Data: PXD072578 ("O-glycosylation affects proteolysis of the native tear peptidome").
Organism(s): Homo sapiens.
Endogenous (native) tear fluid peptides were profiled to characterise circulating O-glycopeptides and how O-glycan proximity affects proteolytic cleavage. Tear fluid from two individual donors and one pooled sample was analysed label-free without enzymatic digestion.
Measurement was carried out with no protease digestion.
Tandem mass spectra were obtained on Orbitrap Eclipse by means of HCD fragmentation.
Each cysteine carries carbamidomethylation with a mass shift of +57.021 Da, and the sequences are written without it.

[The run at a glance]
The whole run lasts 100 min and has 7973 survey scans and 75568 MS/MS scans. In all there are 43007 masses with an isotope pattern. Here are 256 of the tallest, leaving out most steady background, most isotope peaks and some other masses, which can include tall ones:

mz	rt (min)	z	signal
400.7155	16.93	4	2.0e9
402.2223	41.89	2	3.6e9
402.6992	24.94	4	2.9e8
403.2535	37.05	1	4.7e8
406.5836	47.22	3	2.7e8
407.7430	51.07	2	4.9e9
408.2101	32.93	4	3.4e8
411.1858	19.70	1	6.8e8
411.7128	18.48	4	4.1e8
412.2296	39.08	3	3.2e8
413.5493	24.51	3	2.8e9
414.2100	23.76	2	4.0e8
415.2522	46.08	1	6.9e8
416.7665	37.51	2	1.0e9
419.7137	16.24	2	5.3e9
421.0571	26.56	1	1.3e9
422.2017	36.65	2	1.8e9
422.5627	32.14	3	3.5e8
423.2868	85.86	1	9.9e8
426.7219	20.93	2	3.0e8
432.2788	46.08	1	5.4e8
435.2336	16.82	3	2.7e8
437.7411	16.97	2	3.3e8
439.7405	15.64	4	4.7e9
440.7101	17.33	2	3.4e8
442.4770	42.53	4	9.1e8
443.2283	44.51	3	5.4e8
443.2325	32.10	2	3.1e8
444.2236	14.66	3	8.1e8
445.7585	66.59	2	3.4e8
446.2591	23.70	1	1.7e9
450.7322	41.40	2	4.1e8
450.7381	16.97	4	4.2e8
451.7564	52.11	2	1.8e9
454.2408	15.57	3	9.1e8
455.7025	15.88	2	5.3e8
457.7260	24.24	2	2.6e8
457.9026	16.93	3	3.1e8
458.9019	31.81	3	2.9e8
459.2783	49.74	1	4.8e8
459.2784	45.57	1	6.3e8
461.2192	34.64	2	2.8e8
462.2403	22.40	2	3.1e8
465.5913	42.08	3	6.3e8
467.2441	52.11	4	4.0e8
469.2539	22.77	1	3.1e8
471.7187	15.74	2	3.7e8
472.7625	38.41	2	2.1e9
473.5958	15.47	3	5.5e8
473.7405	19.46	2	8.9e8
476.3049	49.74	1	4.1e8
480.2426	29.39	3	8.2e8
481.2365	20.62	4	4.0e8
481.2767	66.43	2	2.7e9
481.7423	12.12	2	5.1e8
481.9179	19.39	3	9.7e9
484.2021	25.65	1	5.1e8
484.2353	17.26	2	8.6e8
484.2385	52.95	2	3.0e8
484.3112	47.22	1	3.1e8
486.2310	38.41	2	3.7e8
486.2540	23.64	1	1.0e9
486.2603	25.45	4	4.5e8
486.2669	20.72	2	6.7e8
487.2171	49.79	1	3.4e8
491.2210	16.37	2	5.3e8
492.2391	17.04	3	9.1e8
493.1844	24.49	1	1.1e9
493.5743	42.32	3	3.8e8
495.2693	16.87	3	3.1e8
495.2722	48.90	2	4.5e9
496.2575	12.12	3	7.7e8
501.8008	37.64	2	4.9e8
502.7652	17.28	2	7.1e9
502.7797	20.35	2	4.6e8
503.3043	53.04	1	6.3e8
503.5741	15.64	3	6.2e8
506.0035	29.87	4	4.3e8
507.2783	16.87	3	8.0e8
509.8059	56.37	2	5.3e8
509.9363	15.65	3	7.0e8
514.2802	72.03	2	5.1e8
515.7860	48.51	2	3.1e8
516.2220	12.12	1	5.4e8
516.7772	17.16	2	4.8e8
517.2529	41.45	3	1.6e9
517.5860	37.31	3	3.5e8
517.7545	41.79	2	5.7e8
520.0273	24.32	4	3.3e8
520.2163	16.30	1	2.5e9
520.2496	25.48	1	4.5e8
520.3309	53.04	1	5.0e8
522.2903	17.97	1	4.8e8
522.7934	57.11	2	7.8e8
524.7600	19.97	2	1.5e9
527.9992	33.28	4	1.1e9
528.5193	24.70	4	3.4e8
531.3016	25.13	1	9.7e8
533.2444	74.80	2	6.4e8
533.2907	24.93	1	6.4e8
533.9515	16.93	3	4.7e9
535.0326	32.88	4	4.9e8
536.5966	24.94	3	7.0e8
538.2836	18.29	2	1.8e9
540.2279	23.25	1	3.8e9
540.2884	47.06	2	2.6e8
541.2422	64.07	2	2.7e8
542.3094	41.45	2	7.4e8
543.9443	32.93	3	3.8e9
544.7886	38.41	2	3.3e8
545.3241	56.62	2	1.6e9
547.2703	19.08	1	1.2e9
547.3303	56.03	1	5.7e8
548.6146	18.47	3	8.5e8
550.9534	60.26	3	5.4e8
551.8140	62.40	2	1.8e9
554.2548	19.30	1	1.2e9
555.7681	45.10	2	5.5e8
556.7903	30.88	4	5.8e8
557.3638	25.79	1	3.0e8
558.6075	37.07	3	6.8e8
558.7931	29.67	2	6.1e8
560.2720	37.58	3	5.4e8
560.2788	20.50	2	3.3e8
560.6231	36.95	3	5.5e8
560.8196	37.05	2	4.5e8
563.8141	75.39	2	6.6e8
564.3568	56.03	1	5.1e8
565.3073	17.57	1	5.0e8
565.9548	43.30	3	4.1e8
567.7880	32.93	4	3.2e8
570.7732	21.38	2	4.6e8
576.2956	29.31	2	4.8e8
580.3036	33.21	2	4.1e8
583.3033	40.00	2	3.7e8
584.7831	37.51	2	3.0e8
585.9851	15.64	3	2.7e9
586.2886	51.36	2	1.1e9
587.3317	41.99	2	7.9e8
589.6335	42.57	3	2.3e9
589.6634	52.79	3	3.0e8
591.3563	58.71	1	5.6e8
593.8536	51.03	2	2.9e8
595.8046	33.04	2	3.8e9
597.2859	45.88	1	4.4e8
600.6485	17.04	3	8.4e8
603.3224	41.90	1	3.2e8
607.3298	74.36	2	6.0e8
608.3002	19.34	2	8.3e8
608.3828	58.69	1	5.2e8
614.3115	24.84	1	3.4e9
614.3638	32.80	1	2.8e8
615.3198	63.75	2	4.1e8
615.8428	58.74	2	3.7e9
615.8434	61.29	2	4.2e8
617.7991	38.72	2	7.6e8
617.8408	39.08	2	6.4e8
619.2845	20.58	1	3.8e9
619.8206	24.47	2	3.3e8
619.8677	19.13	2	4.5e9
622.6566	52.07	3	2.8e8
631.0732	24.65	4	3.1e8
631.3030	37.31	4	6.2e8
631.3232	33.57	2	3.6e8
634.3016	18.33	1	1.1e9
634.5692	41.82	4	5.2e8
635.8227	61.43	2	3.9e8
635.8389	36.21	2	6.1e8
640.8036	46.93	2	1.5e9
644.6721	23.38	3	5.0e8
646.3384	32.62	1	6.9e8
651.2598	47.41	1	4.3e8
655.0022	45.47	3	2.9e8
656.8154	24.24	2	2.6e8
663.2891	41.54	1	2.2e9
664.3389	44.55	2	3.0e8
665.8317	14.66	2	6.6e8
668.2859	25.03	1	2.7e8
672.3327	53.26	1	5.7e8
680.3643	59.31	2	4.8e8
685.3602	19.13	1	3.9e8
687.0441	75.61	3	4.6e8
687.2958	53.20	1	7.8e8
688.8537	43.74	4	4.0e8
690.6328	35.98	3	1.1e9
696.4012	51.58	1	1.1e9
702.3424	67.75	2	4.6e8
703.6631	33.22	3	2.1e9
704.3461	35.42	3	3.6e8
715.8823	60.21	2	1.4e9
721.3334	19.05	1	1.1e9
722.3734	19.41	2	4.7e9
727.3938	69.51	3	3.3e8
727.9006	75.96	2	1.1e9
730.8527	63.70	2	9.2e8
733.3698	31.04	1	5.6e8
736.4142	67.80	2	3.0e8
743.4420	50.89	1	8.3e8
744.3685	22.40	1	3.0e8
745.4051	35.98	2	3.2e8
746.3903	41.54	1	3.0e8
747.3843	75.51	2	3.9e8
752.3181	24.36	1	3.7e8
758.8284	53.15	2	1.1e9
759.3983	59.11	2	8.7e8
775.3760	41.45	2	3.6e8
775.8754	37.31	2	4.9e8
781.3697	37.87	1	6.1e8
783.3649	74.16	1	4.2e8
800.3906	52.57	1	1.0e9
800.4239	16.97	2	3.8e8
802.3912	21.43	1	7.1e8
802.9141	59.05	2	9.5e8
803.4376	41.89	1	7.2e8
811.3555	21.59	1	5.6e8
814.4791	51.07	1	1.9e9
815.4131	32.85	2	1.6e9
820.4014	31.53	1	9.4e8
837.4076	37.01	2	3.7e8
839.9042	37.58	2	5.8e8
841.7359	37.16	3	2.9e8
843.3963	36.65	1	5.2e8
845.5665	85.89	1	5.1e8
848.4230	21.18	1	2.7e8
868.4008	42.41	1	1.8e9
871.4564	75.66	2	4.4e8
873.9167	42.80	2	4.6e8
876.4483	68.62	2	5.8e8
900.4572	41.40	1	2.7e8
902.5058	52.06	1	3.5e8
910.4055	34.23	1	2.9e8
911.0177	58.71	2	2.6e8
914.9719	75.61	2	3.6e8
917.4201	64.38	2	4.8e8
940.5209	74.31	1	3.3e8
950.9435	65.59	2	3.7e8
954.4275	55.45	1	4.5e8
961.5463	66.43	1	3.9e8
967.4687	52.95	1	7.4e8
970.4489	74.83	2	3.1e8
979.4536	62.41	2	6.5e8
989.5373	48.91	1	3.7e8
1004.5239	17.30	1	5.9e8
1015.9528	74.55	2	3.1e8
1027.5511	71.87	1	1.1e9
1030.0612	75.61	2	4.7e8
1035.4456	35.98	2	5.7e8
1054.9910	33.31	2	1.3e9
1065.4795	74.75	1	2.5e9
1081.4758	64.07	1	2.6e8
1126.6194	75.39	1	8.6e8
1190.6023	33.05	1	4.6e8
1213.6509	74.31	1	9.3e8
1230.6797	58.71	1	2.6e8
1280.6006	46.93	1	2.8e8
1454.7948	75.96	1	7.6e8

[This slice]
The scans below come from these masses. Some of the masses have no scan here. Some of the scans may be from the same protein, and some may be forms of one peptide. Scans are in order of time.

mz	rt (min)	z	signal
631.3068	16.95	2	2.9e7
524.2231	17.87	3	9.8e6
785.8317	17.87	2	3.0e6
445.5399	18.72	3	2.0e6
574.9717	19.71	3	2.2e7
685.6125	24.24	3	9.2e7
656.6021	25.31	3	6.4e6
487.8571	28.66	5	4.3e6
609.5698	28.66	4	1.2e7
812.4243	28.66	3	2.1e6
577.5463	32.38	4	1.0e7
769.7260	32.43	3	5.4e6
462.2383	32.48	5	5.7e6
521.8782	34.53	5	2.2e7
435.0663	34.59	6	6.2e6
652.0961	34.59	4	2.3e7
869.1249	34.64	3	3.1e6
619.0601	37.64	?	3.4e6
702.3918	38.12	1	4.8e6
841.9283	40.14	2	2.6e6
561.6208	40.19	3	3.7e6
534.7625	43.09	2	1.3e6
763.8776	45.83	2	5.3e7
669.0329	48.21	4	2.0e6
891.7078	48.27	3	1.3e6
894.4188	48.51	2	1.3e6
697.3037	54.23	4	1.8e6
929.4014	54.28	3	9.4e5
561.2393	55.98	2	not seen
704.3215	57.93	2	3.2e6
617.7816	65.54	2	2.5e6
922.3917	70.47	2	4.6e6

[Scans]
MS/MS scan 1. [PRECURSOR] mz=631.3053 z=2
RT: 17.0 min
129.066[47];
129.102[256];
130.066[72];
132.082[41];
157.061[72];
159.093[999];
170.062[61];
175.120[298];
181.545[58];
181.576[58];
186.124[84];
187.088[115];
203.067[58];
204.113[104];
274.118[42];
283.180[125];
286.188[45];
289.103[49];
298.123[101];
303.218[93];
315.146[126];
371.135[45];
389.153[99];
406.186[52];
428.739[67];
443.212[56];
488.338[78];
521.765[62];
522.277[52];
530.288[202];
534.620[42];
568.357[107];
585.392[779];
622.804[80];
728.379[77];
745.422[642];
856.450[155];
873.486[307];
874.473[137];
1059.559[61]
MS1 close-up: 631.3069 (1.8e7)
Potential peptides:
1. SDWQCPGKKR - 99%
Peak assignments: immonium W = 159.093, y1 = 175.120, int GK = 186.124, b2 = 203.067, int PGK = 283.180, y2-17 = 286.188, int QC = 289.103, y2 = 303.218, b3-18 = 371.135, b3 = 389.153, y7-17^2 = 428.739, int CPGK = 443.212, y4 = 488.338, y8-17^2 = 521.765, y8^2 = 530.288, y5-17 = 568.357, y5 = 585.392, precursor-17^2 = 622.804, y6 = 745.422, y7-17 = 856.450, y7 = 873.486, y8 = 1059.559

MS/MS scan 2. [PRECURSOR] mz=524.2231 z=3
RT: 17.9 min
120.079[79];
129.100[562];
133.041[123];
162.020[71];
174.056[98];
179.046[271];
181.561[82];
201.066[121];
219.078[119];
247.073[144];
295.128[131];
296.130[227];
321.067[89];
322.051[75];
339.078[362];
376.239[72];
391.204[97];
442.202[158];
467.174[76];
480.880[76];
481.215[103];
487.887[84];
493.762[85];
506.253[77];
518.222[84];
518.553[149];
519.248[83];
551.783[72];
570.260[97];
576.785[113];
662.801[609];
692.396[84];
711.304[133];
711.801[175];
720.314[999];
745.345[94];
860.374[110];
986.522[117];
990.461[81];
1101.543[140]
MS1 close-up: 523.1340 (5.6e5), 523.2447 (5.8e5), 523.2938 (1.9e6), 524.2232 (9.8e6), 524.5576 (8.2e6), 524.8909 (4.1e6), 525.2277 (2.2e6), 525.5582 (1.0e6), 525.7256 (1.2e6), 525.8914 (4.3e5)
Potential peptides:
1. MDGQCKRDLKCC - 99%
Peak assignments: y1 = 179.046, a2 = 219.078, b2 = 247.073, y2-18 = 321.067, y2 = 339.078, y10^3 = 442.202, y3 = 467.174, precursor-18^3 = 518.222, precursor-17^3 = 518.553, y8^2 = 570.260, y10^2 = 662.801, y11-18^2 = 711.304, y11-17^2 = 711.801, y11^2 = 720.314

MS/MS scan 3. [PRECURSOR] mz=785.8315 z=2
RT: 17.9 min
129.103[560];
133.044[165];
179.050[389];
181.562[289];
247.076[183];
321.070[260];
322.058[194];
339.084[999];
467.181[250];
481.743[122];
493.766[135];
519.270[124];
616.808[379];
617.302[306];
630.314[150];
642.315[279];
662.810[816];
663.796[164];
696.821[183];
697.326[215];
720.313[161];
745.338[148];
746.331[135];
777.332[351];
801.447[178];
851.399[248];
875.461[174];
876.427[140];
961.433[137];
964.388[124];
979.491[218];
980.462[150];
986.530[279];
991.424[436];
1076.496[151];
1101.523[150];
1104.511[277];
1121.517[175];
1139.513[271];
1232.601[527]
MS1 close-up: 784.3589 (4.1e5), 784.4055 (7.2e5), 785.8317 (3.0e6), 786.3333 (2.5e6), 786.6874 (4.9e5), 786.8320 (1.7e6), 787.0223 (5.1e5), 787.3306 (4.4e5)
The same neutral mass as scan 2, in a different charge state and at about the same time. Recurring here: scan 2's b2, y1, y2, y3, y10^2 and y11^2.
Potential peptides:
1. MDGQCKRDLKCC - 99%
Peak assignments: immonium C(cam) = 133.044, y1 = 179.050, b2 = 247.076, y2-18 = 321.070, y2 = 339.084, y3 = 467.181, y7-17^2 = 481.743, b10^2 = 616.808, y10^2 = 662.810, b11^2 = 696.821, b11^2 isotope = 697.326, y11^2 = 720.313, precursor-17^2 = 777.332, y6 = 851.399, y7 = 979.491, b8 = 991.424, b9 = 1104.511, y8-18 = 1121.517, y8 = 1139.513, b10 = 1232.601

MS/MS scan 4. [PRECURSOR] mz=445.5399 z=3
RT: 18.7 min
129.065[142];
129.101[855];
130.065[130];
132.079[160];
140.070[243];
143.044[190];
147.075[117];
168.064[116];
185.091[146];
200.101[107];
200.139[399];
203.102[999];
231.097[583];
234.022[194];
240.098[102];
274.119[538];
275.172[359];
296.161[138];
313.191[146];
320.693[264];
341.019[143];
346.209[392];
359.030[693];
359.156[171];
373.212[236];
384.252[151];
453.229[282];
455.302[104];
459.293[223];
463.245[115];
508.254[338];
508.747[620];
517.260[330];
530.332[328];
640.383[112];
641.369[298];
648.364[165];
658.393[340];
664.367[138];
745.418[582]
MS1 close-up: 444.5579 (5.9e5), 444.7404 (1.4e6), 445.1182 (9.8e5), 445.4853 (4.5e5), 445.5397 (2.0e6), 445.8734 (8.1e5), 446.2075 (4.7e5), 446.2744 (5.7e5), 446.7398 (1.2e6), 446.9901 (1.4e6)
Potential peptides:
1. DWQCPGKKRC - 99%
Peak assignments: a2 = 274.119, y6^2 = 373.212, y7^2 = 453.229, y3 = 463.245, y8-17^2 = 508.747, y8^2 = 517.260, y5 = 648.364, y6 = 745.418

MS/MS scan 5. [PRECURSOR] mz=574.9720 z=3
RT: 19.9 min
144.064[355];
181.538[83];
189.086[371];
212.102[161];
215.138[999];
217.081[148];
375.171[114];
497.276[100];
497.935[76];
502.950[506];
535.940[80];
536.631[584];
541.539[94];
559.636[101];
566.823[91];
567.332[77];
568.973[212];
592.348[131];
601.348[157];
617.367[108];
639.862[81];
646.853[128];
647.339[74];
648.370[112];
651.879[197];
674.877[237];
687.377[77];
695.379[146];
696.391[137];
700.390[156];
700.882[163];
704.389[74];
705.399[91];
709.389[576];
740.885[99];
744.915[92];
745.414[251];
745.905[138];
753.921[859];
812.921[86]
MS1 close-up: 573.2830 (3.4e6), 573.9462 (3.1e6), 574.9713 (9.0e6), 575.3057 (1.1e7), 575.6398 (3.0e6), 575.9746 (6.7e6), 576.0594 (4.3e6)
Potential peptides:
1. DTPNPTRRKPGKCPV - 90%
Peak assignments: a2 = 189.086, int PN = 212.102, y2 = 215.138, b2 = 217.081, y3 = 375.171, y13^3 = 502.950, y14^3 = 536.631, precursor-18^3 = 568.973, y11-17^2 = 639.862, y11^2 = 648.370, b12^2 = 674.877, y12-18^2 = 696.391, y12^2 = 705.399, y13-18^2 = 744.915, y13-17^2 = 745.414, y13^2 = 753.921

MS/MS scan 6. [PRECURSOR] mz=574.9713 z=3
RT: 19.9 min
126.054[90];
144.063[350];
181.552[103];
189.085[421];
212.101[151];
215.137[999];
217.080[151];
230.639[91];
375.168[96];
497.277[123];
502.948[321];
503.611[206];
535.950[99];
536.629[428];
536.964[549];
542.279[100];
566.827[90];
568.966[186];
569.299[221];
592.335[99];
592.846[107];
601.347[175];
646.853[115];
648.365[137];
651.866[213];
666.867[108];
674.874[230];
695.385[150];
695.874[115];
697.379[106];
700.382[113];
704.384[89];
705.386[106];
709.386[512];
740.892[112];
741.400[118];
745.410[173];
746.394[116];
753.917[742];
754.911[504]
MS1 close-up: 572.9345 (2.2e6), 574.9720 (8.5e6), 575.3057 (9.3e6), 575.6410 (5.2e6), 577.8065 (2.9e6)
Same precursor as scan 5 and at about the same time. Shared peaks include scan 5's b12^2, y2, y3, y11^2, y12^2, y13^2, y13^3 and y14^3.
Potential peptides:
1. DTPNPTRRKPGKCPV - 90%
Peak assignments: a2 = 189.085, y2 = 215.137, b2 = 217.080, y3 = 375.168, y13^3 = 502.948, y14^3 = 536.629, y14^3 isotope = 536.964, precursor-18^3 = 568.966, precursor-18^3 isotope = 569.299, y11^2 = 648.365, b12^2 = 674.874, y12^2 = 705.386, y13^2 = 753.917

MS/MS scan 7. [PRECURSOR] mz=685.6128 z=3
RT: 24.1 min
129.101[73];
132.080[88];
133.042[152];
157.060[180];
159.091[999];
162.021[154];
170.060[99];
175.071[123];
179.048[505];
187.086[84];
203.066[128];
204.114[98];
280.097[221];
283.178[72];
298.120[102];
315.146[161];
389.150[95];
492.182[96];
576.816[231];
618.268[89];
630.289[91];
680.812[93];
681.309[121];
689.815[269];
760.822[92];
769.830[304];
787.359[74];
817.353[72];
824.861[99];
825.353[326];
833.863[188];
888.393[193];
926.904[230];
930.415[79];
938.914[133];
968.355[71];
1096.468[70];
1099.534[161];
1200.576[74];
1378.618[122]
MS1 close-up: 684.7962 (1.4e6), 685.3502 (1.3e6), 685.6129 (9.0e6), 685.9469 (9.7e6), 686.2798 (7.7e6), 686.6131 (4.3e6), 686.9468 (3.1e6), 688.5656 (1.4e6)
Compared with scan 1, the neutral mass is about 793.22 Da heavier. The peaks in common include scan 1's b2 and b3. Shifted by that mass, divided by the ion's charge: that scan's y1 to 968.355 (y7 here), y5 to 1378.618 (y11 here), y8^2 to 926.904 (y14^2 here).
Potential peptides:
1. SDWQCPGKKRCCPDTC - 99%
Peak assignments: immonium W = 159.091, a2 = 175.071, y1 = 179.048, b2 = 203.066, y2 = 280.097, int PGK = 283.178, b3 = 389.150, y4 = 492.182, y14^3 = 618.268, y11-18^2 = 680.812, y11-17^2 = 681.309, y11^2 = 689.815, y12-18^2 = 760.822, y12^2 = 769.830, y13-18^2 = 824.861, y13-17^2 = 825.353, y13^2 = 833.863, b14^2 = 888.393, y14^2 = 926.904, b15^2 = 938.914, y7 = 968.355, y8 = 1096.468, y11 = 1378.618

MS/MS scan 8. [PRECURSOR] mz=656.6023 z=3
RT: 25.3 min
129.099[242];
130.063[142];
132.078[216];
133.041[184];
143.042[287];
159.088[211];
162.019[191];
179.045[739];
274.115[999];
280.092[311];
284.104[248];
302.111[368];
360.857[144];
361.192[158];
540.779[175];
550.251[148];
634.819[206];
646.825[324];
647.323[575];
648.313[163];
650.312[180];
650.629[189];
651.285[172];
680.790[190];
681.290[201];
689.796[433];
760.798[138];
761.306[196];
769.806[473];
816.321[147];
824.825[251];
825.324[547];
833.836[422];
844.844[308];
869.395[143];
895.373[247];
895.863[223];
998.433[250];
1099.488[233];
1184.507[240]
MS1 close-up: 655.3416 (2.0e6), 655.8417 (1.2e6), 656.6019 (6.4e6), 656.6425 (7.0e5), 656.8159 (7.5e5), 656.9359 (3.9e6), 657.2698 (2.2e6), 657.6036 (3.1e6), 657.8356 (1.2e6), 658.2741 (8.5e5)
Compared with scan 7, the neutral mass is about 87.03 Da lighter. The peaks in common include that scan's y1 and y2. Moved by the same mass: that scan's b3 to 302.111 (b2 here).
Potential peptides:
1. DWQCPGKKRCCPDTC - 90%
Peak assignments: immonium C(cam) = 133.041, immonium W = 159.088, y1 = 179.045, a2 = 274.115, y2 = 280.092, b2-18 = 284.104, b2 = 302.111, y11-18^2 = 680.790, y11-17^2 = 681.290, y11^2 = 689.796, y12-18^2 = 760.798, y12-17^2 = 761.306, y12^2 = 769.806, y13-18^2 = 824.825, y13-17^2 = 825.324, y13^2 = 833.836, b13^2 = 844.844, b14^2 = 895.373

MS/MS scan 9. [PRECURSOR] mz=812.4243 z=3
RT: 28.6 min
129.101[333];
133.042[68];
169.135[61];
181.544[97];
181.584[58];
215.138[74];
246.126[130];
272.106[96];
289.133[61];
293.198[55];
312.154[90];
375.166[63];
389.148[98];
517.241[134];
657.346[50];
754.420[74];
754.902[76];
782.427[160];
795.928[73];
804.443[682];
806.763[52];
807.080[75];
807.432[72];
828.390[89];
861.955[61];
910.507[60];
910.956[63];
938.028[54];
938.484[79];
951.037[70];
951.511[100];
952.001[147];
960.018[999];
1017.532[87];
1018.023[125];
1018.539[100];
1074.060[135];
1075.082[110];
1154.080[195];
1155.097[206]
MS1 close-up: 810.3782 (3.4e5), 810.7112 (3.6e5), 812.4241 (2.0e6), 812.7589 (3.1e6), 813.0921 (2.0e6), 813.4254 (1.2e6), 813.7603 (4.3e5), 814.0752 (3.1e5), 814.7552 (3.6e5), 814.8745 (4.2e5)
Potential peptides:
1. KCLDPVDTPNPTRRKPGKCPV - 99%
Peak assignments: immonium C(cam) = 133.042, y2 = 215.138, b2-17 = 272.106, b2 = 289.133, int DPV = 312.154, y3 = 375.166, int CLD = 389.148, b4 = 517.241, y6 = 657.346, y14-17^2 = 795.928, y14^2 = 804.443, b7 = 828.390, y15^2 = 861.955, b16^2 = 938.484, y17-17^2 = 951.511, y17^2 = 960.018, y18^2 = 1017.532, y19^2 = 1074.060, y20^2 = 1154.080

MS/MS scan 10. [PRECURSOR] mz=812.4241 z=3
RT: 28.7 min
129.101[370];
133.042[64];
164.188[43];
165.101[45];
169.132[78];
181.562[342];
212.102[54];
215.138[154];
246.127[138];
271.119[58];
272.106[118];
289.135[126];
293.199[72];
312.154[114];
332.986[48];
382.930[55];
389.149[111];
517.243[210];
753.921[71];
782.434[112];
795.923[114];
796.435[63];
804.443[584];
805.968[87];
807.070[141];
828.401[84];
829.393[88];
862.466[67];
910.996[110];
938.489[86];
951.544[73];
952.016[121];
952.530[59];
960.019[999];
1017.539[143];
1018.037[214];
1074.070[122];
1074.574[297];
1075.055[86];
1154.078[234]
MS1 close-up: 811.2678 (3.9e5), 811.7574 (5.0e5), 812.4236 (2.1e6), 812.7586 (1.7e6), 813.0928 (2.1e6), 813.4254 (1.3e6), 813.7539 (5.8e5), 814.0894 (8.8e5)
Same precursor as scan 9 and at about the same time. Shared peaks include that scan's b7, b16^2, y2, y14^2, y17^2, y18^2, y19^2 and y20^2.
Potential peptides:
1. KCLDPVDTPNPTRRKPGKCPV - 90%
Peak assignments: immonium C(cam) = 133.042, int PN = 212.102, y2 = 215.138, b2-18 = 271.119, b2-17 = 272.106, b2 = 289.135, int DPV = 312.154, int CLD = 389.149, b4 = 517.243, y13^2 = 753.921, y14-17^2 = 795.923, y14^2 = 804.443, b7 = 828.401, b16^2 = 938.489, y17^2 = 960.019, y18^2 = 1017.539, y18^2 isotope = 1018.037, y19^2 = 1074.070, y19^2 isotope = 1074.574, y20^2 = 1154.078

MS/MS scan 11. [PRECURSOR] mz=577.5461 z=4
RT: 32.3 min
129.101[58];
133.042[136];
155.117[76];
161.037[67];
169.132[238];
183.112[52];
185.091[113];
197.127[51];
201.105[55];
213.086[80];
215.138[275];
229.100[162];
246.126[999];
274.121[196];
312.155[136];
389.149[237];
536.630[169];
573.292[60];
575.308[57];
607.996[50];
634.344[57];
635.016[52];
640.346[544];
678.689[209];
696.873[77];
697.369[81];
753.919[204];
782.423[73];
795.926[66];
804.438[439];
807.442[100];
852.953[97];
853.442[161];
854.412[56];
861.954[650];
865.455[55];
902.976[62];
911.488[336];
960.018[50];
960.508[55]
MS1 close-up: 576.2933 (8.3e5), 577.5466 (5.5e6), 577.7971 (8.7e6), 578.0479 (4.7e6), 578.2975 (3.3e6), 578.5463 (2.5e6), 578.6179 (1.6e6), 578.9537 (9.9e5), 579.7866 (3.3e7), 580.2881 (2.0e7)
Against scan 10, the neutral mass is about 128.10 Da lighter. Recurring here: scan 10's y2, y13^2, y14^2 and y17^2. Shifted by that mass: that scan's b4 to 389.149 (b3 here).
Potential peptides:
1. CLDPVDTPNPTRRKPGKCPV - 90%
Peak assignments: a1 = 133.042, int DP-28 = 185.091, y2-18 = 197.127, int DP = 213.086, y2 = 215.138, a2 = 246.126, b2 = 274.121, int DPV = 312.155, b3 = 389.149, y14^3 = 536.630, precursor-17^4 = 573.292, y16^3 = 607.996, y17^3 = 640.346, y18^3 = 678.689, y12-17^2 = 696.873, y12-17^2 isotope = 697.369, y13^2 = 753.919, y14-17^2 = 795.926, y14^2 = 804.438, y15-18^2 = 852.953, y15-17^2 = 853.442, y15^2 = 861.954, y16^2 = 911.488, y17^2 = 960.018

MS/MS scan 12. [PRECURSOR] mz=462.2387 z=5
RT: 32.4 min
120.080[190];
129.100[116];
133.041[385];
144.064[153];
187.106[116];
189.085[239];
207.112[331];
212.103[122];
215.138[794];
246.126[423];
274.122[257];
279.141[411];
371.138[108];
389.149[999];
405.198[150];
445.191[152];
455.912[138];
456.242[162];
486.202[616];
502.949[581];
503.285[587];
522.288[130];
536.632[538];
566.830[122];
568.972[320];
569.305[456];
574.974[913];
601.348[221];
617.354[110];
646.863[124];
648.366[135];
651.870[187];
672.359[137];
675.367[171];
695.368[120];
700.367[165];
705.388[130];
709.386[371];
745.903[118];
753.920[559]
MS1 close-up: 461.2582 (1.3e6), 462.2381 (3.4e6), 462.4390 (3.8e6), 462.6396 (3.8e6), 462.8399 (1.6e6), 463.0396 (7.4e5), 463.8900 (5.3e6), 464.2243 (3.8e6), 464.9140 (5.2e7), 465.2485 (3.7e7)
Same neutral mass as scan 11, in a different charge state and at about the same time. Recurring here: that scan's b2, b3, y2, y13^2 and y14^3.
Potential peptides:
1. CLDPVDTPNPTRRKPGKCPV - 90%
Peak assignments: a1 = 133.041, int PN = 212.103, y2 = 215.138, a2 = 246.126, b2 = 274.122, b3-18 = 371.138, b3 = 389.149, b4 = 486.202, y13^3 = 502.949, y13^3 isotope = 503.285, y14^3 = 536.632, y15^3 = 574.974, y11^2 = 648.366, y12^2 = 705.388, y13^2 = 753.920

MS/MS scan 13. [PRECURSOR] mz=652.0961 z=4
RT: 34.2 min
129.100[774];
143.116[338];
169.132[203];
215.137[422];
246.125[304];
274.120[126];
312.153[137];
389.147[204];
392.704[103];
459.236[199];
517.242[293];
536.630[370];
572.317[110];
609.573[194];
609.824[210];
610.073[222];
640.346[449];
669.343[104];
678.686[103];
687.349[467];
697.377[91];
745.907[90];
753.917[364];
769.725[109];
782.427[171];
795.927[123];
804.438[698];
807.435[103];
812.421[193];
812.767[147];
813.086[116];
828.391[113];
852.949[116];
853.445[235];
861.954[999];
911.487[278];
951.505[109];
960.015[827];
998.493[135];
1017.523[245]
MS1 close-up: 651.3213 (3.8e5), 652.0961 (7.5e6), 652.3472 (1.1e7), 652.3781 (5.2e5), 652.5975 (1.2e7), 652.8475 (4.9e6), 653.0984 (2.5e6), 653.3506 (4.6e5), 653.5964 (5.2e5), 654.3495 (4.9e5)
Compared with scan 9, this peptide measures about 170.10 Da heavier. Shared peaks include scan 9's y2, y14^2, y15^2, y17^2 and y18^2. Shifted by that mass: that scan's b2 to 459.236 (b4 here), b4 to 687.349 (b6 here), b7 to 998.493 (b9 here).
Potential peptides:
1. GIKCLDPVDTPNPTRRKPGKCPV - 90%
Peak assignments: a2 = 143.116, y2 = 215.137, int CL-28 = 246.125, int CL = 274.120, int DPV = 312.153, int CLD = 389.147, b7^2 = 392.704, b4 = 459.236, int KCLD = 517.242, y14^3 = 536.630, b5 = 572.317, y21^4 = 609.573, y21^4 isotope = 609.824, y21^4 2nd isotope = 610.073, y17^3 = 640.346, b6-18 = 669.343, y18^3 = 678.686, b6 = 687.349, y13^2 = 753.917, y20^3 = 769.725, y14-17^2 = 795.927, y14^2 = 804.438, y21^3 = 812.421, y15-18^2 = 852.949, y15-17^2 = 853.445, y15^2 = 861.954, y16^2 = 911.487, y17-17^2 = 951.505, y17^2 = 960.015, b9 = 998.493, y18^2 = 1017.523

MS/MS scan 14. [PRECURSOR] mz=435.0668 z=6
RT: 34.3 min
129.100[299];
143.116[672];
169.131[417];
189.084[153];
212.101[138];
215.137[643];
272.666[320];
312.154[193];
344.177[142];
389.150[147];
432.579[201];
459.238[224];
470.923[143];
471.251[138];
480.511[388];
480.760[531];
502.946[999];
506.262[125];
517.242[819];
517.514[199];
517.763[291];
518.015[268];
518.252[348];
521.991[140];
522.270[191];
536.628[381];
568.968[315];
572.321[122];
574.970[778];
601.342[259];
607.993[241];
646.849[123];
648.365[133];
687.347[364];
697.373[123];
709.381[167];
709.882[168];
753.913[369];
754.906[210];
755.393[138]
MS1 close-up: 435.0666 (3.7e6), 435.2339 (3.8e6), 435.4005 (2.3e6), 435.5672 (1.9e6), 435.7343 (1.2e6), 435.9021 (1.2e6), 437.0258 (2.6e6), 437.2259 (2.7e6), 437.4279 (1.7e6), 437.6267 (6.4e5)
The same neutral mass as scan 13, at another charge and at about the same time. Recurring here: that scan's b4, b5, b6, y2, y13^2 and y14^3.
Potential peptides:
1. GIKCLDPVDTPNPTRRKPGKCPV - 90%
Peak assignments: a2 = 143.116, int PN = 212.101, y2 = 215.137, int DPV = 312.154, b6^2 = 344.177, int CLD = 389.150, y11^3 = 432.579, b4 = 459.238, y13^3 = 502.946, int KCLD = 517.242, y14^3 = 536.628, b5 = 572.321, y15^3 = 574.970, y16^3 = 607.993, y11^2 = 648.365, b6 = 687.347, y13^2 = 753.913

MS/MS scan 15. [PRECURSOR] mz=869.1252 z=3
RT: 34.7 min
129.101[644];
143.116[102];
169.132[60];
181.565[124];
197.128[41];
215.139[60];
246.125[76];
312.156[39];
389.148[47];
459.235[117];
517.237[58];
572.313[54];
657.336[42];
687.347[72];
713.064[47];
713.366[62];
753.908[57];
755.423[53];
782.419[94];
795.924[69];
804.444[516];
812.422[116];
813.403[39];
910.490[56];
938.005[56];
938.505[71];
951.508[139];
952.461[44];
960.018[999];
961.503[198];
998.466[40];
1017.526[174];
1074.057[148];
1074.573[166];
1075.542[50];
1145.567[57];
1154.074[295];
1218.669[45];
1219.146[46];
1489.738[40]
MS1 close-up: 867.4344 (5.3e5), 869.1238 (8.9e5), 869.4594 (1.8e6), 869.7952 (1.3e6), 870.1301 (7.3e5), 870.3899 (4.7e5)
Same neutral mass as scan 13, at another charge. The peaks in common include that scan's b5, b6, y2, y13^2, y14^2, y17^2, y18^2 and y21^3.
Potential peptides:
1. GIKCLDPVDTPNPTRRKPGKCPV - 90%
Peak assignments: a2 = 143.116, y2-18 = 197.128, y2 = 215.139, int DPV = 312.156, int CLD = 389.148, b4 = 459.235, b5 = 572.313, y6 = 657.336, b6 = 687.347, y13^2 = 753.908, y14-17^2 = 795.924, y14^2 = 804.444, y21^3 = 812.422, y17-17^2 = 951.508, y17^2 = 960.018, y18^2 = 1017.526, y19^2 = 1074.057, y20-17^2 = 1145.567, y20^2 = 1154.074

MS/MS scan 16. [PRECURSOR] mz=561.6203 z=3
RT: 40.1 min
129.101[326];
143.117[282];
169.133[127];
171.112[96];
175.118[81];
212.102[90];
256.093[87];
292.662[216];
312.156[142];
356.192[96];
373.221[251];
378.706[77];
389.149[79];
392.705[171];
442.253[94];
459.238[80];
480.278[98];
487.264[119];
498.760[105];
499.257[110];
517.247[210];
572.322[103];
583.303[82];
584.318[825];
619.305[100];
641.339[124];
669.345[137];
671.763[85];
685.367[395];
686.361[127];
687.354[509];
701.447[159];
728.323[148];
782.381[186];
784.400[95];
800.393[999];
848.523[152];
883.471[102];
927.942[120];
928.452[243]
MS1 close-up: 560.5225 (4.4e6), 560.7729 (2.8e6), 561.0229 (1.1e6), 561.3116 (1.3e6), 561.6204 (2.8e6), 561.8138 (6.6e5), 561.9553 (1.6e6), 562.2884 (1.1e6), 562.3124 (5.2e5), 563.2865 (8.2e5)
Relative to scan 15, this peptide measures about 922.51 Da lighter. The peaks in common include that scan's b4, b5 and b6. Shifted by that mass, divided by the ion's charge: that scan's y17^2 to 498.760 (y9^2 here).
Potential peptides:
1. GIKCLDPVDTPNPTR - 99%
Peak assignments: a2 = 143.117, b2 = 171.112, y1 = 175.118, int PN = 212.102, y5^2 = 292.662, int DPV = 312.156, y3-17 = 356.192, y3 = 373.221, int CLD = 389.149, b7^2 = 392.705, b4 = 459.238, y4 = 487.264, y9^2 = 498.760, int KCLD = 517.247, b5 = 572.322, y5 = 584.318, b6-18 = 669.345, y6 = 685.367, b6 = 687.354, y7-18 = 782.381, b7 = 784.400, y7 = 800.393, b8 = 883.471

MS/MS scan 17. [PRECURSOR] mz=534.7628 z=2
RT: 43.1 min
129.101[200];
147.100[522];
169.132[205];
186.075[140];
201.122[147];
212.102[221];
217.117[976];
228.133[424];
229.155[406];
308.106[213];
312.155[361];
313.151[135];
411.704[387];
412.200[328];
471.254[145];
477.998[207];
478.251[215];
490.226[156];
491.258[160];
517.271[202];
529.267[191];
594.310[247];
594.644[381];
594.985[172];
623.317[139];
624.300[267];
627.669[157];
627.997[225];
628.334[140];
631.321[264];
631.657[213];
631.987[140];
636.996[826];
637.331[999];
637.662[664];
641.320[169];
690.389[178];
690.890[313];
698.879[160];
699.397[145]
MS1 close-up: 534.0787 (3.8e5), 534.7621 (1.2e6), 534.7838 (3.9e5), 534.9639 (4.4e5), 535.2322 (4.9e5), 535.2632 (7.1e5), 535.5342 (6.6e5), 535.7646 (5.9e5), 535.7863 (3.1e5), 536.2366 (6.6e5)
Potential peptides:
1. LDPVDTPNPT - 50%
Peak assignments: a2 = 201.122, y2 = 217.117, y3-18 = 313.151, y5 = 529.267, b6 = 641.320

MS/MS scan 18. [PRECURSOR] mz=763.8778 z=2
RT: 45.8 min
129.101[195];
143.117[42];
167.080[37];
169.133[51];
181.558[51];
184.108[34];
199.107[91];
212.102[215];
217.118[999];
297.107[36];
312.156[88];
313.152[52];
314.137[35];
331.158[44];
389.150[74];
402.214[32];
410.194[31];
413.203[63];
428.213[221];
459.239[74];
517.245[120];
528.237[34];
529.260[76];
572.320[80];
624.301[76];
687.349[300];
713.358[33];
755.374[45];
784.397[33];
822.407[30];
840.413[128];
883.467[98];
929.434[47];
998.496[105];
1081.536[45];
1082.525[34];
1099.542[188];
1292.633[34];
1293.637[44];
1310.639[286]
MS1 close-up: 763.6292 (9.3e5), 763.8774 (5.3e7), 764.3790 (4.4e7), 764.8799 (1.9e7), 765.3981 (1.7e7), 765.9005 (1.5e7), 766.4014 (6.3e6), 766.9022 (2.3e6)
Against scan 16, the neutral mass is about 156.10 Da lighter. The peaks in common include scan 16's b4, b5, b6, b7 and b8. Moved by the same mass: scan 16's y3 to 217.118 (y2 here), y4 to 331.158 (y3 here), y5 to 428.213 (y4 here), y6 to 529.260 (y5 here).
Potential peptides:
1. GIKCLDPVDTPNPT - 99%
Peak assignments: a2 = 143.117, int PN-28 = 184.108, y2-18 = 199.107, int PN = 212.102, y2 = 217.118, int DPV = 312.156, y3-18 = 313.152, y3-17 = 314.137, y3 = 331.158, int CLD = 389.150, int IKC = 402.214, int PVDT = 413.203, y4 = 428.213, b4 = 459.239, int KCLD = 517.245, y5 = 529.260, b5 = 572.320, int PVDTPN = 624.301, b6 = 687.349, b7 = 784.397, y8 = 840.413, b8 = 883.467, b9 = 998.496, b10-18 = 1081.536, b10-17 = 1082.525, b10 = 1099.542, b12-18 = 1292.633, b12-18 isotope = 1293.637, b12 = 1310.639

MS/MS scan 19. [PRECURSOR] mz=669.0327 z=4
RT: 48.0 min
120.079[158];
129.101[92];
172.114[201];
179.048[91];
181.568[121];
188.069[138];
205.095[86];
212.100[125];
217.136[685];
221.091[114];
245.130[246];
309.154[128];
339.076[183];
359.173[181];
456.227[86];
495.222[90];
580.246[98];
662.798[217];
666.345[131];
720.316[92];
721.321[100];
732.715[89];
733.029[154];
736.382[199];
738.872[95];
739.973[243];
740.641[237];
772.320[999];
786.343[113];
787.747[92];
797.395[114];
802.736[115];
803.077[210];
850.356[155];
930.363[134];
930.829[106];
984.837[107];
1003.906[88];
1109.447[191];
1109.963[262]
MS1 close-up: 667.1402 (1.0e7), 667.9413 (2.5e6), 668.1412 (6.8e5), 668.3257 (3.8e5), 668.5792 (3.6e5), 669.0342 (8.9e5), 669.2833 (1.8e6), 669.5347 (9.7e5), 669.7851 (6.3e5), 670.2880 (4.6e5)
Against scan 3, the neutral mass is about 1102.45 Da heavier. Shared peaks include that scan's y1, y2, y10^2 and y11^2.
Potential peptides:
1. MLNPPNFCEMDGQCKRDLKCC - 99%
Peak assignments: immonium F = 120.079, y1 = 179.048, int NP = 212.100, a2 = 217.136, b2 = 245.130, int NPP = 309.154, y2 = 339.076, b3 = 359.173, b4 = 456.227, y10^2 = 662.798, y11^2 = 720.316, y17^3 = 739.973, y18^3 = 772.320, y13^2 = 850.356, y14^2 = 930.363, y15^2 = 1003.906, y17^2 = 1109.447

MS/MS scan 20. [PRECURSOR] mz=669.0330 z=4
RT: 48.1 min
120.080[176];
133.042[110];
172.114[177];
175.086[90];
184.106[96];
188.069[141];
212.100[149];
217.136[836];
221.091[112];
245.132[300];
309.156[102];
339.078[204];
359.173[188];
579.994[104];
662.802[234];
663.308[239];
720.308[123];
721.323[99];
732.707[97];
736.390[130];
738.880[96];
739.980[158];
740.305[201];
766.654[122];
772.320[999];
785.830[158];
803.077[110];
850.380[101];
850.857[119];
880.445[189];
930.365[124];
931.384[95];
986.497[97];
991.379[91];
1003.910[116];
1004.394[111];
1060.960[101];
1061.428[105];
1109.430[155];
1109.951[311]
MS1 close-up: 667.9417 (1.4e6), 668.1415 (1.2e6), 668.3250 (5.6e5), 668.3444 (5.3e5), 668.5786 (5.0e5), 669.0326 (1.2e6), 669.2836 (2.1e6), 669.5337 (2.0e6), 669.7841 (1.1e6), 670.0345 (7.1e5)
Same precursor as scan 19 and at about the same time. Recurring here: scan 19's y2, y10^2, y11^2, y14^2, y15^2, y17^2, y17^3 and y18^3.
Potential peptides:
1. MLNPPNFCEMDGQCKRDLKCC - 90%
Peak assignments: immonium F = 120.080, immonium C(cam) = 133.042, a2 = 217.136, b2 = 245.132, int NPP = 309.156, y2 = 339.078, b3 = 359.173, y10^2 = 662.802, y10^2 isotope = 663.308, y11^2 = 720.308, y17^3 = 739.980, y18^3 = 772.320, y12^2 = 785.830, y14^2 = 930.365, y15^2 = 1003.910, y17^2 = 1109.430

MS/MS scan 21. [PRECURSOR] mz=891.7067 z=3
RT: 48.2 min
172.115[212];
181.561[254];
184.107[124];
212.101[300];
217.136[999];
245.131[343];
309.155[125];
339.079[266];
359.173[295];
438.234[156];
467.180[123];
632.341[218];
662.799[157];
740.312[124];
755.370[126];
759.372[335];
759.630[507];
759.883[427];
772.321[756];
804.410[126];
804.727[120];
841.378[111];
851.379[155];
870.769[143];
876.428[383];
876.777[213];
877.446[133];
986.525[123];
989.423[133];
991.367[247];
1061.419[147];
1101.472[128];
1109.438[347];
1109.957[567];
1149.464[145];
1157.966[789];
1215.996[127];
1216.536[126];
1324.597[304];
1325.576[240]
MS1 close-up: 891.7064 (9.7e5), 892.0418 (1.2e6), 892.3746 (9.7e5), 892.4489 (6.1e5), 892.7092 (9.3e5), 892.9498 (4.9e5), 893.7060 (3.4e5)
Same neutral mass as scan 19, at another charge and at about the same time. Shared peaks include that scan's b2, b3, y2, y10^2, y17^2 and y18^3.
Potential peptides:
1. MLNPPNFCEMDGQCKRDLKCC - 90%
Peak assignments: a2 = 217.136, b2 = 245.131, int NPP = 309.155, y2 = 339.079, b3 = 359.173, y3 = 467.180, y10^2 = 662.799, y18^3 = 772.321, y6 = 851.379, y17^2 = 1109.438, y18-17^2 = 1149.464, y18^2 = 1157.966, y10 = 1324.597

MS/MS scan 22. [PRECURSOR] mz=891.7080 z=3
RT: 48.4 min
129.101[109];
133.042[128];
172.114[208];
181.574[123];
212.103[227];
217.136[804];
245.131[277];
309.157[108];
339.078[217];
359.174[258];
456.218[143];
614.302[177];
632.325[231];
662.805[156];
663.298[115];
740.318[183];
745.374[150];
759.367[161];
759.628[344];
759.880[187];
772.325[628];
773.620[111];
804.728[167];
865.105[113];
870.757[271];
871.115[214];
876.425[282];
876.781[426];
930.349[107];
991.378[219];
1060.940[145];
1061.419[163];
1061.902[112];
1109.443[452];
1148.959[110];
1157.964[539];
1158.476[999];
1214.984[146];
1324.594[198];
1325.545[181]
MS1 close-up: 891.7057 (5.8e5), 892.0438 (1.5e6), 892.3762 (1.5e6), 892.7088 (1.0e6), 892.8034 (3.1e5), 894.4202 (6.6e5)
The same neutral mass as scan 19, in a different charge state and at about the same time. The peaks in common include scan 19's b2, b3, y2, y10^2 and y17^2.
Potential peptides:
1. MLNPPNFCEMDGQCKRDLKCC - 90%
Peak assignments: immonium C(cam) = 133.042, a2 = 217.136, b2 = 245.131, int NPP = 309.157, y2 = 339.078, b3 = 359.174, y10^2 = 662.805, y16^2 = 1060.940, y17^2 = 1109.443, y18-18^2 = 1148.959, y18^2 = 1157.964, y19^2 = 1214.984, y10 = 1324.594

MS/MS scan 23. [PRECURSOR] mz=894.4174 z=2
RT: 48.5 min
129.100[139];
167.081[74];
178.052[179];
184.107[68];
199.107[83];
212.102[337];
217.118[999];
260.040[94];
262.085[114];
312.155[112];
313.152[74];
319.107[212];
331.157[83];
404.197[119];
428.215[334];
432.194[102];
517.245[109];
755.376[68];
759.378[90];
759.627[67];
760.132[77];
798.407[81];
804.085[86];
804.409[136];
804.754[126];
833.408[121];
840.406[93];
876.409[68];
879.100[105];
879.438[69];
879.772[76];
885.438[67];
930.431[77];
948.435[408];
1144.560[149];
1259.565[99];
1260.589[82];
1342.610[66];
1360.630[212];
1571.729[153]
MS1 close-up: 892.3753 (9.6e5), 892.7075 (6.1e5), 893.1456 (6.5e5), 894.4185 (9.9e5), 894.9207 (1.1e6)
Against scan 18, this peptide measures about 261.08 Da heavier. Recurring here: scan 18's y2, y3, y4 and y8. Shifted by that mass: that scan's b5 to 833.408 (b7 here), b6 to 948.435 (b8 here), b8 to 1144.560 (b10 here), b9 to 1259.565 (b11 here), b10 to 1360.630 (b12 here).
Potential peptides:
1. TCGIKCLDPVDTPNPT - 99%
Peak assignments: int PN-28 = 184.107, y2-18 = 199.107, int PN = 212.102, y2 = 217.118, b2 = 262.085, int DPV = 312.155, y3-18 = 313.152, b3 = 319.107, y3 = 331.157, a4 = 404.197, y4 = 428.215, b4 = 432.194, int KCLD = 517.245, y14-17^2 = 755.376, b7 = 833.408, y8 = 840.406, b8-18 = 930.431, b8 = 948.435, b10 = 1144.560, b11 = 1259.565, b12-18 = 1342.610, b12 = 1360.630, b14 = 1571.729

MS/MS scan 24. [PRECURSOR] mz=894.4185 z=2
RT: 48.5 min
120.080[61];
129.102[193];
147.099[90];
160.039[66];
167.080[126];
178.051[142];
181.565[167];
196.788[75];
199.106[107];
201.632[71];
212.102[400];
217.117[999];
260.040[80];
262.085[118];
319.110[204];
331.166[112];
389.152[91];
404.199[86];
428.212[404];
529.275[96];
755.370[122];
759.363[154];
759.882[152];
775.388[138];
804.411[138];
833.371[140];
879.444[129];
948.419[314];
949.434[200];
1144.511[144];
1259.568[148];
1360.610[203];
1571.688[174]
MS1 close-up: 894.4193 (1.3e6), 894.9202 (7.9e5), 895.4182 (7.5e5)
The same precursor as scan 23 and at about the same time. Recurring here: that scan's b2, b3, b8, b11, b12, y2, y3 and y4.
Potential peptides:
1. TCGIKCLDPVDTPNPT - 90%
Peak assignments: y2-18 = 199.106, int PN = 212.102, y2 = 217.117, b2 = 262.085, b3 = 319.110, y3 = 331.166, y4 = 428.212, y14-17^2 = 755.370, b8 = 948.419, b11 = 1259.568, b12 = 1360.610, b14 = 1571.688

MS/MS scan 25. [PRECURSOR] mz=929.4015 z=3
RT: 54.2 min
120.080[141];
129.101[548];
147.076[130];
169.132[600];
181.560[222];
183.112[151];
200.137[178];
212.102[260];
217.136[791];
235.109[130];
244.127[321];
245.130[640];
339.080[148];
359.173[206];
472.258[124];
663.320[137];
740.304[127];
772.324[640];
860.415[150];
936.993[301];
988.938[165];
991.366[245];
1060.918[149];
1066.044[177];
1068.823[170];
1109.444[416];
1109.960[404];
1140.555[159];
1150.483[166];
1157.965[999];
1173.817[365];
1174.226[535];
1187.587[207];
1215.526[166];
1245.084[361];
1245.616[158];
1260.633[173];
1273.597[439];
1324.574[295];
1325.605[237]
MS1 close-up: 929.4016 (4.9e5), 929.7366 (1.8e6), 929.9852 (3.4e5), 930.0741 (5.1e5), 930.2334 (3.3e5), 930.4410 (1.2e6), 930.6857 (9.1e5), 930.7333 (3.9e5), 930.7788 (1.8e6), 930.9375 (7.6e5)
Compared with scan 20, this peptide measures about 113.08 Da heavier. Recurring here: that scan's y2 and y17^2. Shifted by that mass: scan 20's b3 to 472.258 (b4 here).
Potential peptides:
1. LMLNPPNFCEMDGQCKRDLKCC - 90%
Peak assignments: immonium F = 120.080, a2 = 217.136, b2 = 245.130, y2 = 339.080, int MLN = 359.173, b4 = 472.258, y16^2 = 1060.918, y17^2 = 1109.444, y18^2 = 1157.965, y10 = 1324.574

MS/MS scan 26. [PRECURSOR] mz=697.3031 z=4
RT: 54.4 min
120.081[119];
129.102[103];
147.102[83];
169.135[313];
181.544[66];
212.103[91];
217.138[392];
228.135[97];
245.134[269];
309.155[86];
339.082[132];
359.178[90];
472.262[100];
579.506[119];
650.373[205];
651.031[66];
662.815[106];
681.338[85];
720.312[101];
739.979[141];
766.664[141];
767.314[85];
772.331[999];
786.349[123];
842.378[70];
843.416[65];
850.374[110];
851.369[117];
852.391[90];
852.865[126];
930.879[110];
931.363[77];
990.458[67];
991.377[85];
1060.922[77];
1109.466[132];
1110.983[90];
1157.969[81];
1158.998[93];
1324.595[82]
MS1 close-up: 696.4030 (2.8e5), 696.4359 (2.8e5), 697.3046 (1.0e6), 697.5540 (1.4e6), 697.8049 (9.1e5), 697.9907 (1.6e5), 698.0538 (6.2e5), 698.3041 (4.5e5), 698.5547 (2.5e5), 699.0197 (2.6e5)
The same neutral mass as scan 25, in a different charge state and at about the same time. Recurring here: that scan's b2, b4, y2, y10, y16^2, y17^2 and y18^2.
Potential peptides:
1. LMLNPPNFCEMDGQCKRDLKCC - 90%
Peak assignments: immonium F = 120.081, int NP = 212.103, a2 = 217.138, int LN = 228.135, b2 = 245.134, y2 = 339.082, int MLN = 359.178, b4 = 472.262, y10^2 = 662.815, y11^2 = 720.312, y17^3 = 739.979, y18^3 = 772.331, y13^2 = 850.374, y16^2 = 1060.922, y17^2 = 1109.466, y18^2 = 1157.969, y10 = 1324.595

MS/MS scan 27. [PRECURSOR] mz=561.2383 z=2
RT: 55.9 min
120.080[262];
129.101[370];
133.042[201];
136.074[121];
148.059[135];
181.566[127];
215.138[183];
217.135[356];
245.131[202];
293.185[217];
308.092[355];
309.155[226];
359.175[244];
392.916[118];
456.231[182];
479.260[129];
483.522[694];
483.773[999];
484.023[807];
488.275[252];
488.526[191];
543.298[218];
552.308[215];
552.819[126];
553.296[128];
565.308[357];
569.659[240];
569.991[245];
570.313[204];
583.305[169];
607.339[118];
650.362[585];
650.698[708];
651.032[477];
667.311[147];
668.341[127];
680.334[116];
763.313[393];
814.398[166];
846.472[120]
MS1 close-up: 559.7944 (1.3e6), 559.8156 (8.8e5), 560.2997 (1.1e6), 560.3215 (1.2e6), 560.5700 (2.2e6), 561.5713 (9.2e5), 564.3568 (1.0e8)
Relative to scan 19, this peptide measures about 1551.64 Da lighter. The peaks in common include that scan's b2, b3 and b4.
Potential peptides:
1. MLNPPNFCE - 99%
Peak assignments: immonium F = 120.080, immonium C(cam) = 133.042, y1 = 148.059, a2 = 217.135, b2 = 245.131, y2 = 308.092, int NPP = 309.155, b3 = 359.175, b4 = 456.231, b6 = 667.311, y6 = 763.313, b7 = 814.398

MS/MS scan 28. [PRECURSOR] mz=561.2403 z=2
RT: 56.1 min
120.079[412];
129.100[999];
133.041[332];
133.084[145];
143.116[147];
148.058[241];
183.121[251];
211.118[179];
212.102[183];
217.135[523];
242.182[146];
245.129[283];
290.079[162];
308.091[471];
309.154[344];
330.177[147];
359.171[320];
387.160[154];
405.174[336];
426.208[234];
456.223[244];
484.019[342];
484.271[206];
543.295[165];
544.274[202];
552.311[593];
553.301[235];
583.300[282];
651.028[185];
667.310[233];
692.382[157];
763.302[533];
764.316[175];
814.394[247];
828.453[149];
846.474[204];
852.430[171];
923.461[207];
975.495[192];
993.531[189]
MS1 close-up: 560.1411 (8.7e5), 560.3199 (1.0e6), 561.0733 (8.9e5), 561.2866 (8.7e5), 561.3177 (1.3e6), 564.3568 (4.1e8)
Same precursor as scan 27 and at about the same time. Recurring here: that scan's b2, b3, b4, b6, b7, y1, y2 and y6.
Potential peptides:
1. MLNPPNFCE - 99%
Peak assignments: immonium F = 120.079, immonium C(cam) = 133.041, y1 = 148.058, a2 = 217.135, b2 = 245.129, y2-18 = 290.079, y2 = 308.091, int NPP = 309.154, b3 = 359.171, b4 = 456.223, b6 = 667.310, y6 = 763.302, b7 = 814.394

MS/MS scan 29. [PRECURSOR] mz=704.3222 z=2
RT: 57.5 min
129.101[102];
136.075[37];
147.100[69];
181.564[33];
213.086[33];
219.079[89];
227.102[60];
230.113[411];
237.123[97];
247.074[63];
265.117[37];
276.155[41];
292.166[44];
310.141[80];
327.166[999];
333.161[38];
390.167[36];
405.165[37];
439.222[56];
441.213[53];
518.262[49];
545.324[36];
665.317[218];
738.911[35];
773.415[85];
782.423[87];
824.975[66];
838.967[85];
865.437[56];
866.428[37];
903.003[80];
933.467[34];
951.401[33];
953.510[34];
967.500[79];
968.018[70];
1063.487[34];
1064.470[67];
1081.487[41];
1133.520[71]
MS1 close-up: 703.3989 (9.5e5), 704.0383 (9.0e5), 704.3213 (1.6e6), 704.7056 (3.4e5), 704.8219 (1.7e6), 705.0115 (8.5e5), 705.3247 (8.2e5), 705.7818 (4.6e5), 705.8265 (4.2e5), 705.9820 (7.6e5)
Potential peptides:
1. TYGQCLMLNPPN - 90%
Peak assignments: immonium Y = 136.075, y2-17 = 213.086, y2 = 230.113, a2 = 237.123, b2 = 265.117, y3-17 = 310.141, y3 = 327.166, int CLM = 405.165, y4 = 441.213, b9-18 = 1063.487, b9-17 = 1064.470, b9 = 1081.487

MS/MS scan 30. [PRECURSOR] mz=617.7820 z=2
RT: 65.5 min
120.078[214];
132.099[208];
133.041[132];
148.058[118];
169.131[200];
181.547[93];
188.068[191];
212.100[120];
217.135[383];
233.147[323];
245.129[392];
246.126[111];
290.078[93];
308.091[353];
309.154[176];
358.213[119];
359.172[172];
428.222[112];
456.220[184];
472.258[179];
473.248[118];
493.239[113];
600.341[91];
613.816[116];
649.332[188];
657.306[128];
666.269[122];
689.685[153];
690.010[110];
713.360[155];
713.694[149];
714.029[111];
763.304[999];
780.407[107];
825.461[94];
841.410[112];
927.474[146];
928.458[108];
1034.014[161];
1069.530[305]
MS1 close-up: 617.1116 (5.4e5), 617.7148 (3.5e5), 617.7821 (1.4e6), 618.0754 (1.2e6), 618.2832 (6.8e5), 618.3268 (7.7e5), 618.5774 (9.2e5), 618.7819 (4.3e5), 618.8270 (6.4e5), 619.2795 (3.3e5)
Compared with scan 28, the neutral mass is about 113.08 Da heavier. Recurring here: scan 28's y1, y2 and y6. Moved by the same mass: scan 28's b2 to 358.213 (b3 here), b3 to 472.258 (b4 here), b6 to 780.407 (b7 here), b7 to 927.474 (b8 here).
Potential peptides:
1. LMLNPPNFCE - 99%
Peak assignments: immonium F = 120.078, y1 = 148.058, int NP = 212.100, a2 = 217.135, b2 = 245.129, y2-18 = 290.078, y2 = 308.091, int NPP = 309.154, b3 = 358.213, int MLN = 359.172, int PPNF = 456.220, b4 = 472.258, b6-17 = 649.332, y6 = 763.304, b7 = 780.407, b8 = 927.474

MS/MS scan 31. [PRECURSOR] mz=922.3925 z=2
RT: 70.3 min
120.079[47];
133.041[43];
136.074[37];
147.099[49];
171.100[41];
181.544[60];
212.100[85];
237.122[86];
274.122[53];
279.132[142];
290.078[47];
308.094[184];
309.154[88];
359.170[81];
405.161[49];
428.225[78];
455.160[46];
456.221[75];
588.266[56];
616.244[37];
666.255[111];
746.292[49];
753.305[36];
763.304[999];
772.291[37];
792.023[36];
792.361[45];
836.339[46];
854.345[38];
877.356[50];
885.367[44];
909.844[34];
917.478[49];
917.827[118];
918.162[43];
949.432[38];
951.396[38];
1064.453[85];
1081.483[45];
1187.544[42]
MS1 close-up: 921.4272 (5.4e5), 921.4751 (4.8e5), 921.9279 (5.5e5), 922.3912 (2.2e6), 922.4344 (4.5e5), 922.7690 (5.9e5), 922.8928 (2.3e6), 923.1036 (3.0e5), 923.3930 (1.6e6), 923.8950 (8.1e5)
Compared with scan 29, the neutral mass is about 436.14 Da heavier. Recurring here: scan 29's b9. Shifted by that mass: that scan's y2 to 666.255 (y5 here), y3 to 763.304 (y6 here), y4 to 877.356 (y7 here).
Potential peptides:
1. TYGQCLMLNPPNFCE - 90%
Peak assignments: immonium F = 120.079, immonium C(cam) = 133.041, immonium Y = 136.074, a2 = 237.122, int CL = 274.122, y2-18 = 290.078, y2 = 308.094, int NPP = 309.154, int PNF = 359.170, int CLM = 405.161, y3 = 455.160, int PPNF = 456.221, y5 = 666.255, y6-17 = 746.292, y6 = 763.304, b7-18 = 836.339, b7 = 854.345, y7 = 877.356, b8-18 = 949.432, b9-17 = 1064.453, b9 = 1081.483

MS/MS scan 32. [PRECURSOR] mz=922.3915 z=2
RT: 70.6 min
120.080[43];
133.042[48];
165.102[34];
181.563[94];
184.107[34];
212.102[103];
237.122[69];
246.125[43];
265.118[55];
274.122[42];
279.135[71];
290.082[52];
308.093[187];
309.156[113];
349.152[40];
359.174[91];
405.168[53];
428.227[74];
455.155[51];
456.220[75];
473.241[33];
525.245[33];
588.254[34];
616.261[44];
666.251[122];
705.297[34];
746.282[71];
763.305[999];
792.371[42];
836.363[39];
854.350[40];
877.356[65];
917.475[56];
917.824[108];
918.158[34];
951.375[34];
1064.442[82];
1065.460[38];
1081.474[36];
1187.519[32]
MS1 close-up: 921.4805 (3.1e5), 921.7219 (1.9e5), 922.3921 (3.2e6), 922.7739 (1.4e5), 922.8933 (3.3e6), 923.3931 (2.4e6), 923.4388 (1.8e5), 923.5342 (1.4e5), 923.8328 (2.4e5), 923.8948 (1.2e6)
Same precursor as scan 31 and at about the same time. The peaks in common include that scan's b7, b9, y2, y3, y5, y6 and y7.
Potential peptides:
1. TYGQCLMLNPPNFCE - 99%
Peak assignments: immonium F = 120.080, immonium C(cam) = 133.042, int NP-28 = 184.107, int NP = 212.102, a2 = 237.122, int CL-28 = 246.125, b2 = 265.118, int CL = 274.122, y2-18 = 290.082, y2 = 308.093, int NPP = 309.156, int YGQ = 349.152, int MLN = 359.174, y3 = 455.155, int PPNF = 456.220, y5 = 666.251, b6-18 = 705.297, y6-17 = 746.282, y6 = 763.305, b7 = 854.350, y7 = 877.356, b9-17 = 1064.442, b9 = 1081.474

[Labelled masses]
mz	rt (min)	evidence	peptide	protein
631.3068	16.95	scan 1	SDWQCPGKKR	SLPI
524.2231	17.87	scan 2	MDGQCKRDLKCC	SLPI
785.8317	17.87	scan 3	MDGQCKRDLKCC	SLPI
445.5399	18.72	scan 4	DWQCPGKKRC	SLPI
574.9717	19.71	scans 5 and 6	DTPNPTRRKPGKCPV	SLPI
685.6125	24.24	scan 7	SDWQCPGKKRCCPDTC	SLPI
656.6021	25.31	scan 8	DWQCPGKKRCCPDTC	SLPI
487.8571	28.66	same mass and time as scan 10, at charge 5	KCLDPVDTPNPTRRKPGKCPV	SLPI
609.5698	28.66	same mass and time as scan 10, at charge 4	KCLDPVDTPNPTRRKPGKCPV	SLPI
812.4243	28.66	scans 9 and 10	KCLDPVDTPNPTRRKPGKCPV	SLPI
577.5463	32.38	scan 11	CLDPVDTPNPTRRKPGKCPV	SLPI
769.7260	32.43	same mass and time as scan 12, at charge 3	CLDPVDTPNPTRRKPGKCPV	SLPI
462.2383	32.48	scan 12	CLDPVDTPNPTRRKPGKCPV	SLPI
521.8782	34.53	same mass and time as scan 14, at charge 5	GIKCLDPVDTPNPTRRKPGKCPV	SLPI
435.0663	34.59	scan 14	GIKCLDPVDTPNPTRRKPGKCPV	SLPI
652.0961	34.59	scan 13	GIKCLDPVDTPNPTRRKPGKCPV	SLPI
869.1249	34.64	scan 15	GIKCLDPVDTPNPTRRKPGKCPV	SLPI
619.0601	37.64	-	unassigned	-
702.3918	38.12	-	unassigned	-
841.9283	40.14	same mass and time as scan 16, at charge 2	GIKCLDPVDTPNPTR	SLPI
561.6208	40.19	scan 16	GIKCLDPVDTPNPTR	SLPI
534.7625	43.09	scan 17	LDPVDTPNPT (only a guess)	SLPI, if the peptide is right
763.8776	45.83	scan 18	GIKCLDPVDTPNPT	SLPI
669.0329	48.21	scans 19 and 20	MLNPPNFCEMDGQCKRDLKCC	SLPI
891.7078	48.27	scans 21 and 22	MLNPPNFCEMDGQCKRDLKCC	SLPI
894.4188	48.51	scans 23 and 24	TCGIKCLDPVDTPNPT	SLPI
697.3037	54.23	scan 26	LMLNPPNFCEMDGQCKRDLKCC	SLPI
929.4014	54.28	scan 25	LMLNPPNFCEMDGQCKRDLKCC	SLPI
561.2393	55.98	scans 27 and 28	MLNPPNFCE	SLPI
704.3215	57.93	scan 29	TYGQCLMLNPPN	SLPI
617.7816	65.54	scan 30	LMLNPPNFCE	SLPI
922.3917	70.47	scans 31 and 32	TYGQCLMLNPPNFCE	SLPI

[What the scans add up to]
- Scans 1, 2, 3, 4, 5, 6, 7, 8, 9, 10, 11, 12, 13, 14, 15, 16, 18, 19, 20, 21, 22, 23, 24, 25, 26, 27, 28, 29, 30, 31 and 32: 18 peptides of Antileukoproteinase (SLPI, P03973). These scans cover residues 53-118 of its 132 residues. Scan 17 may belong here too.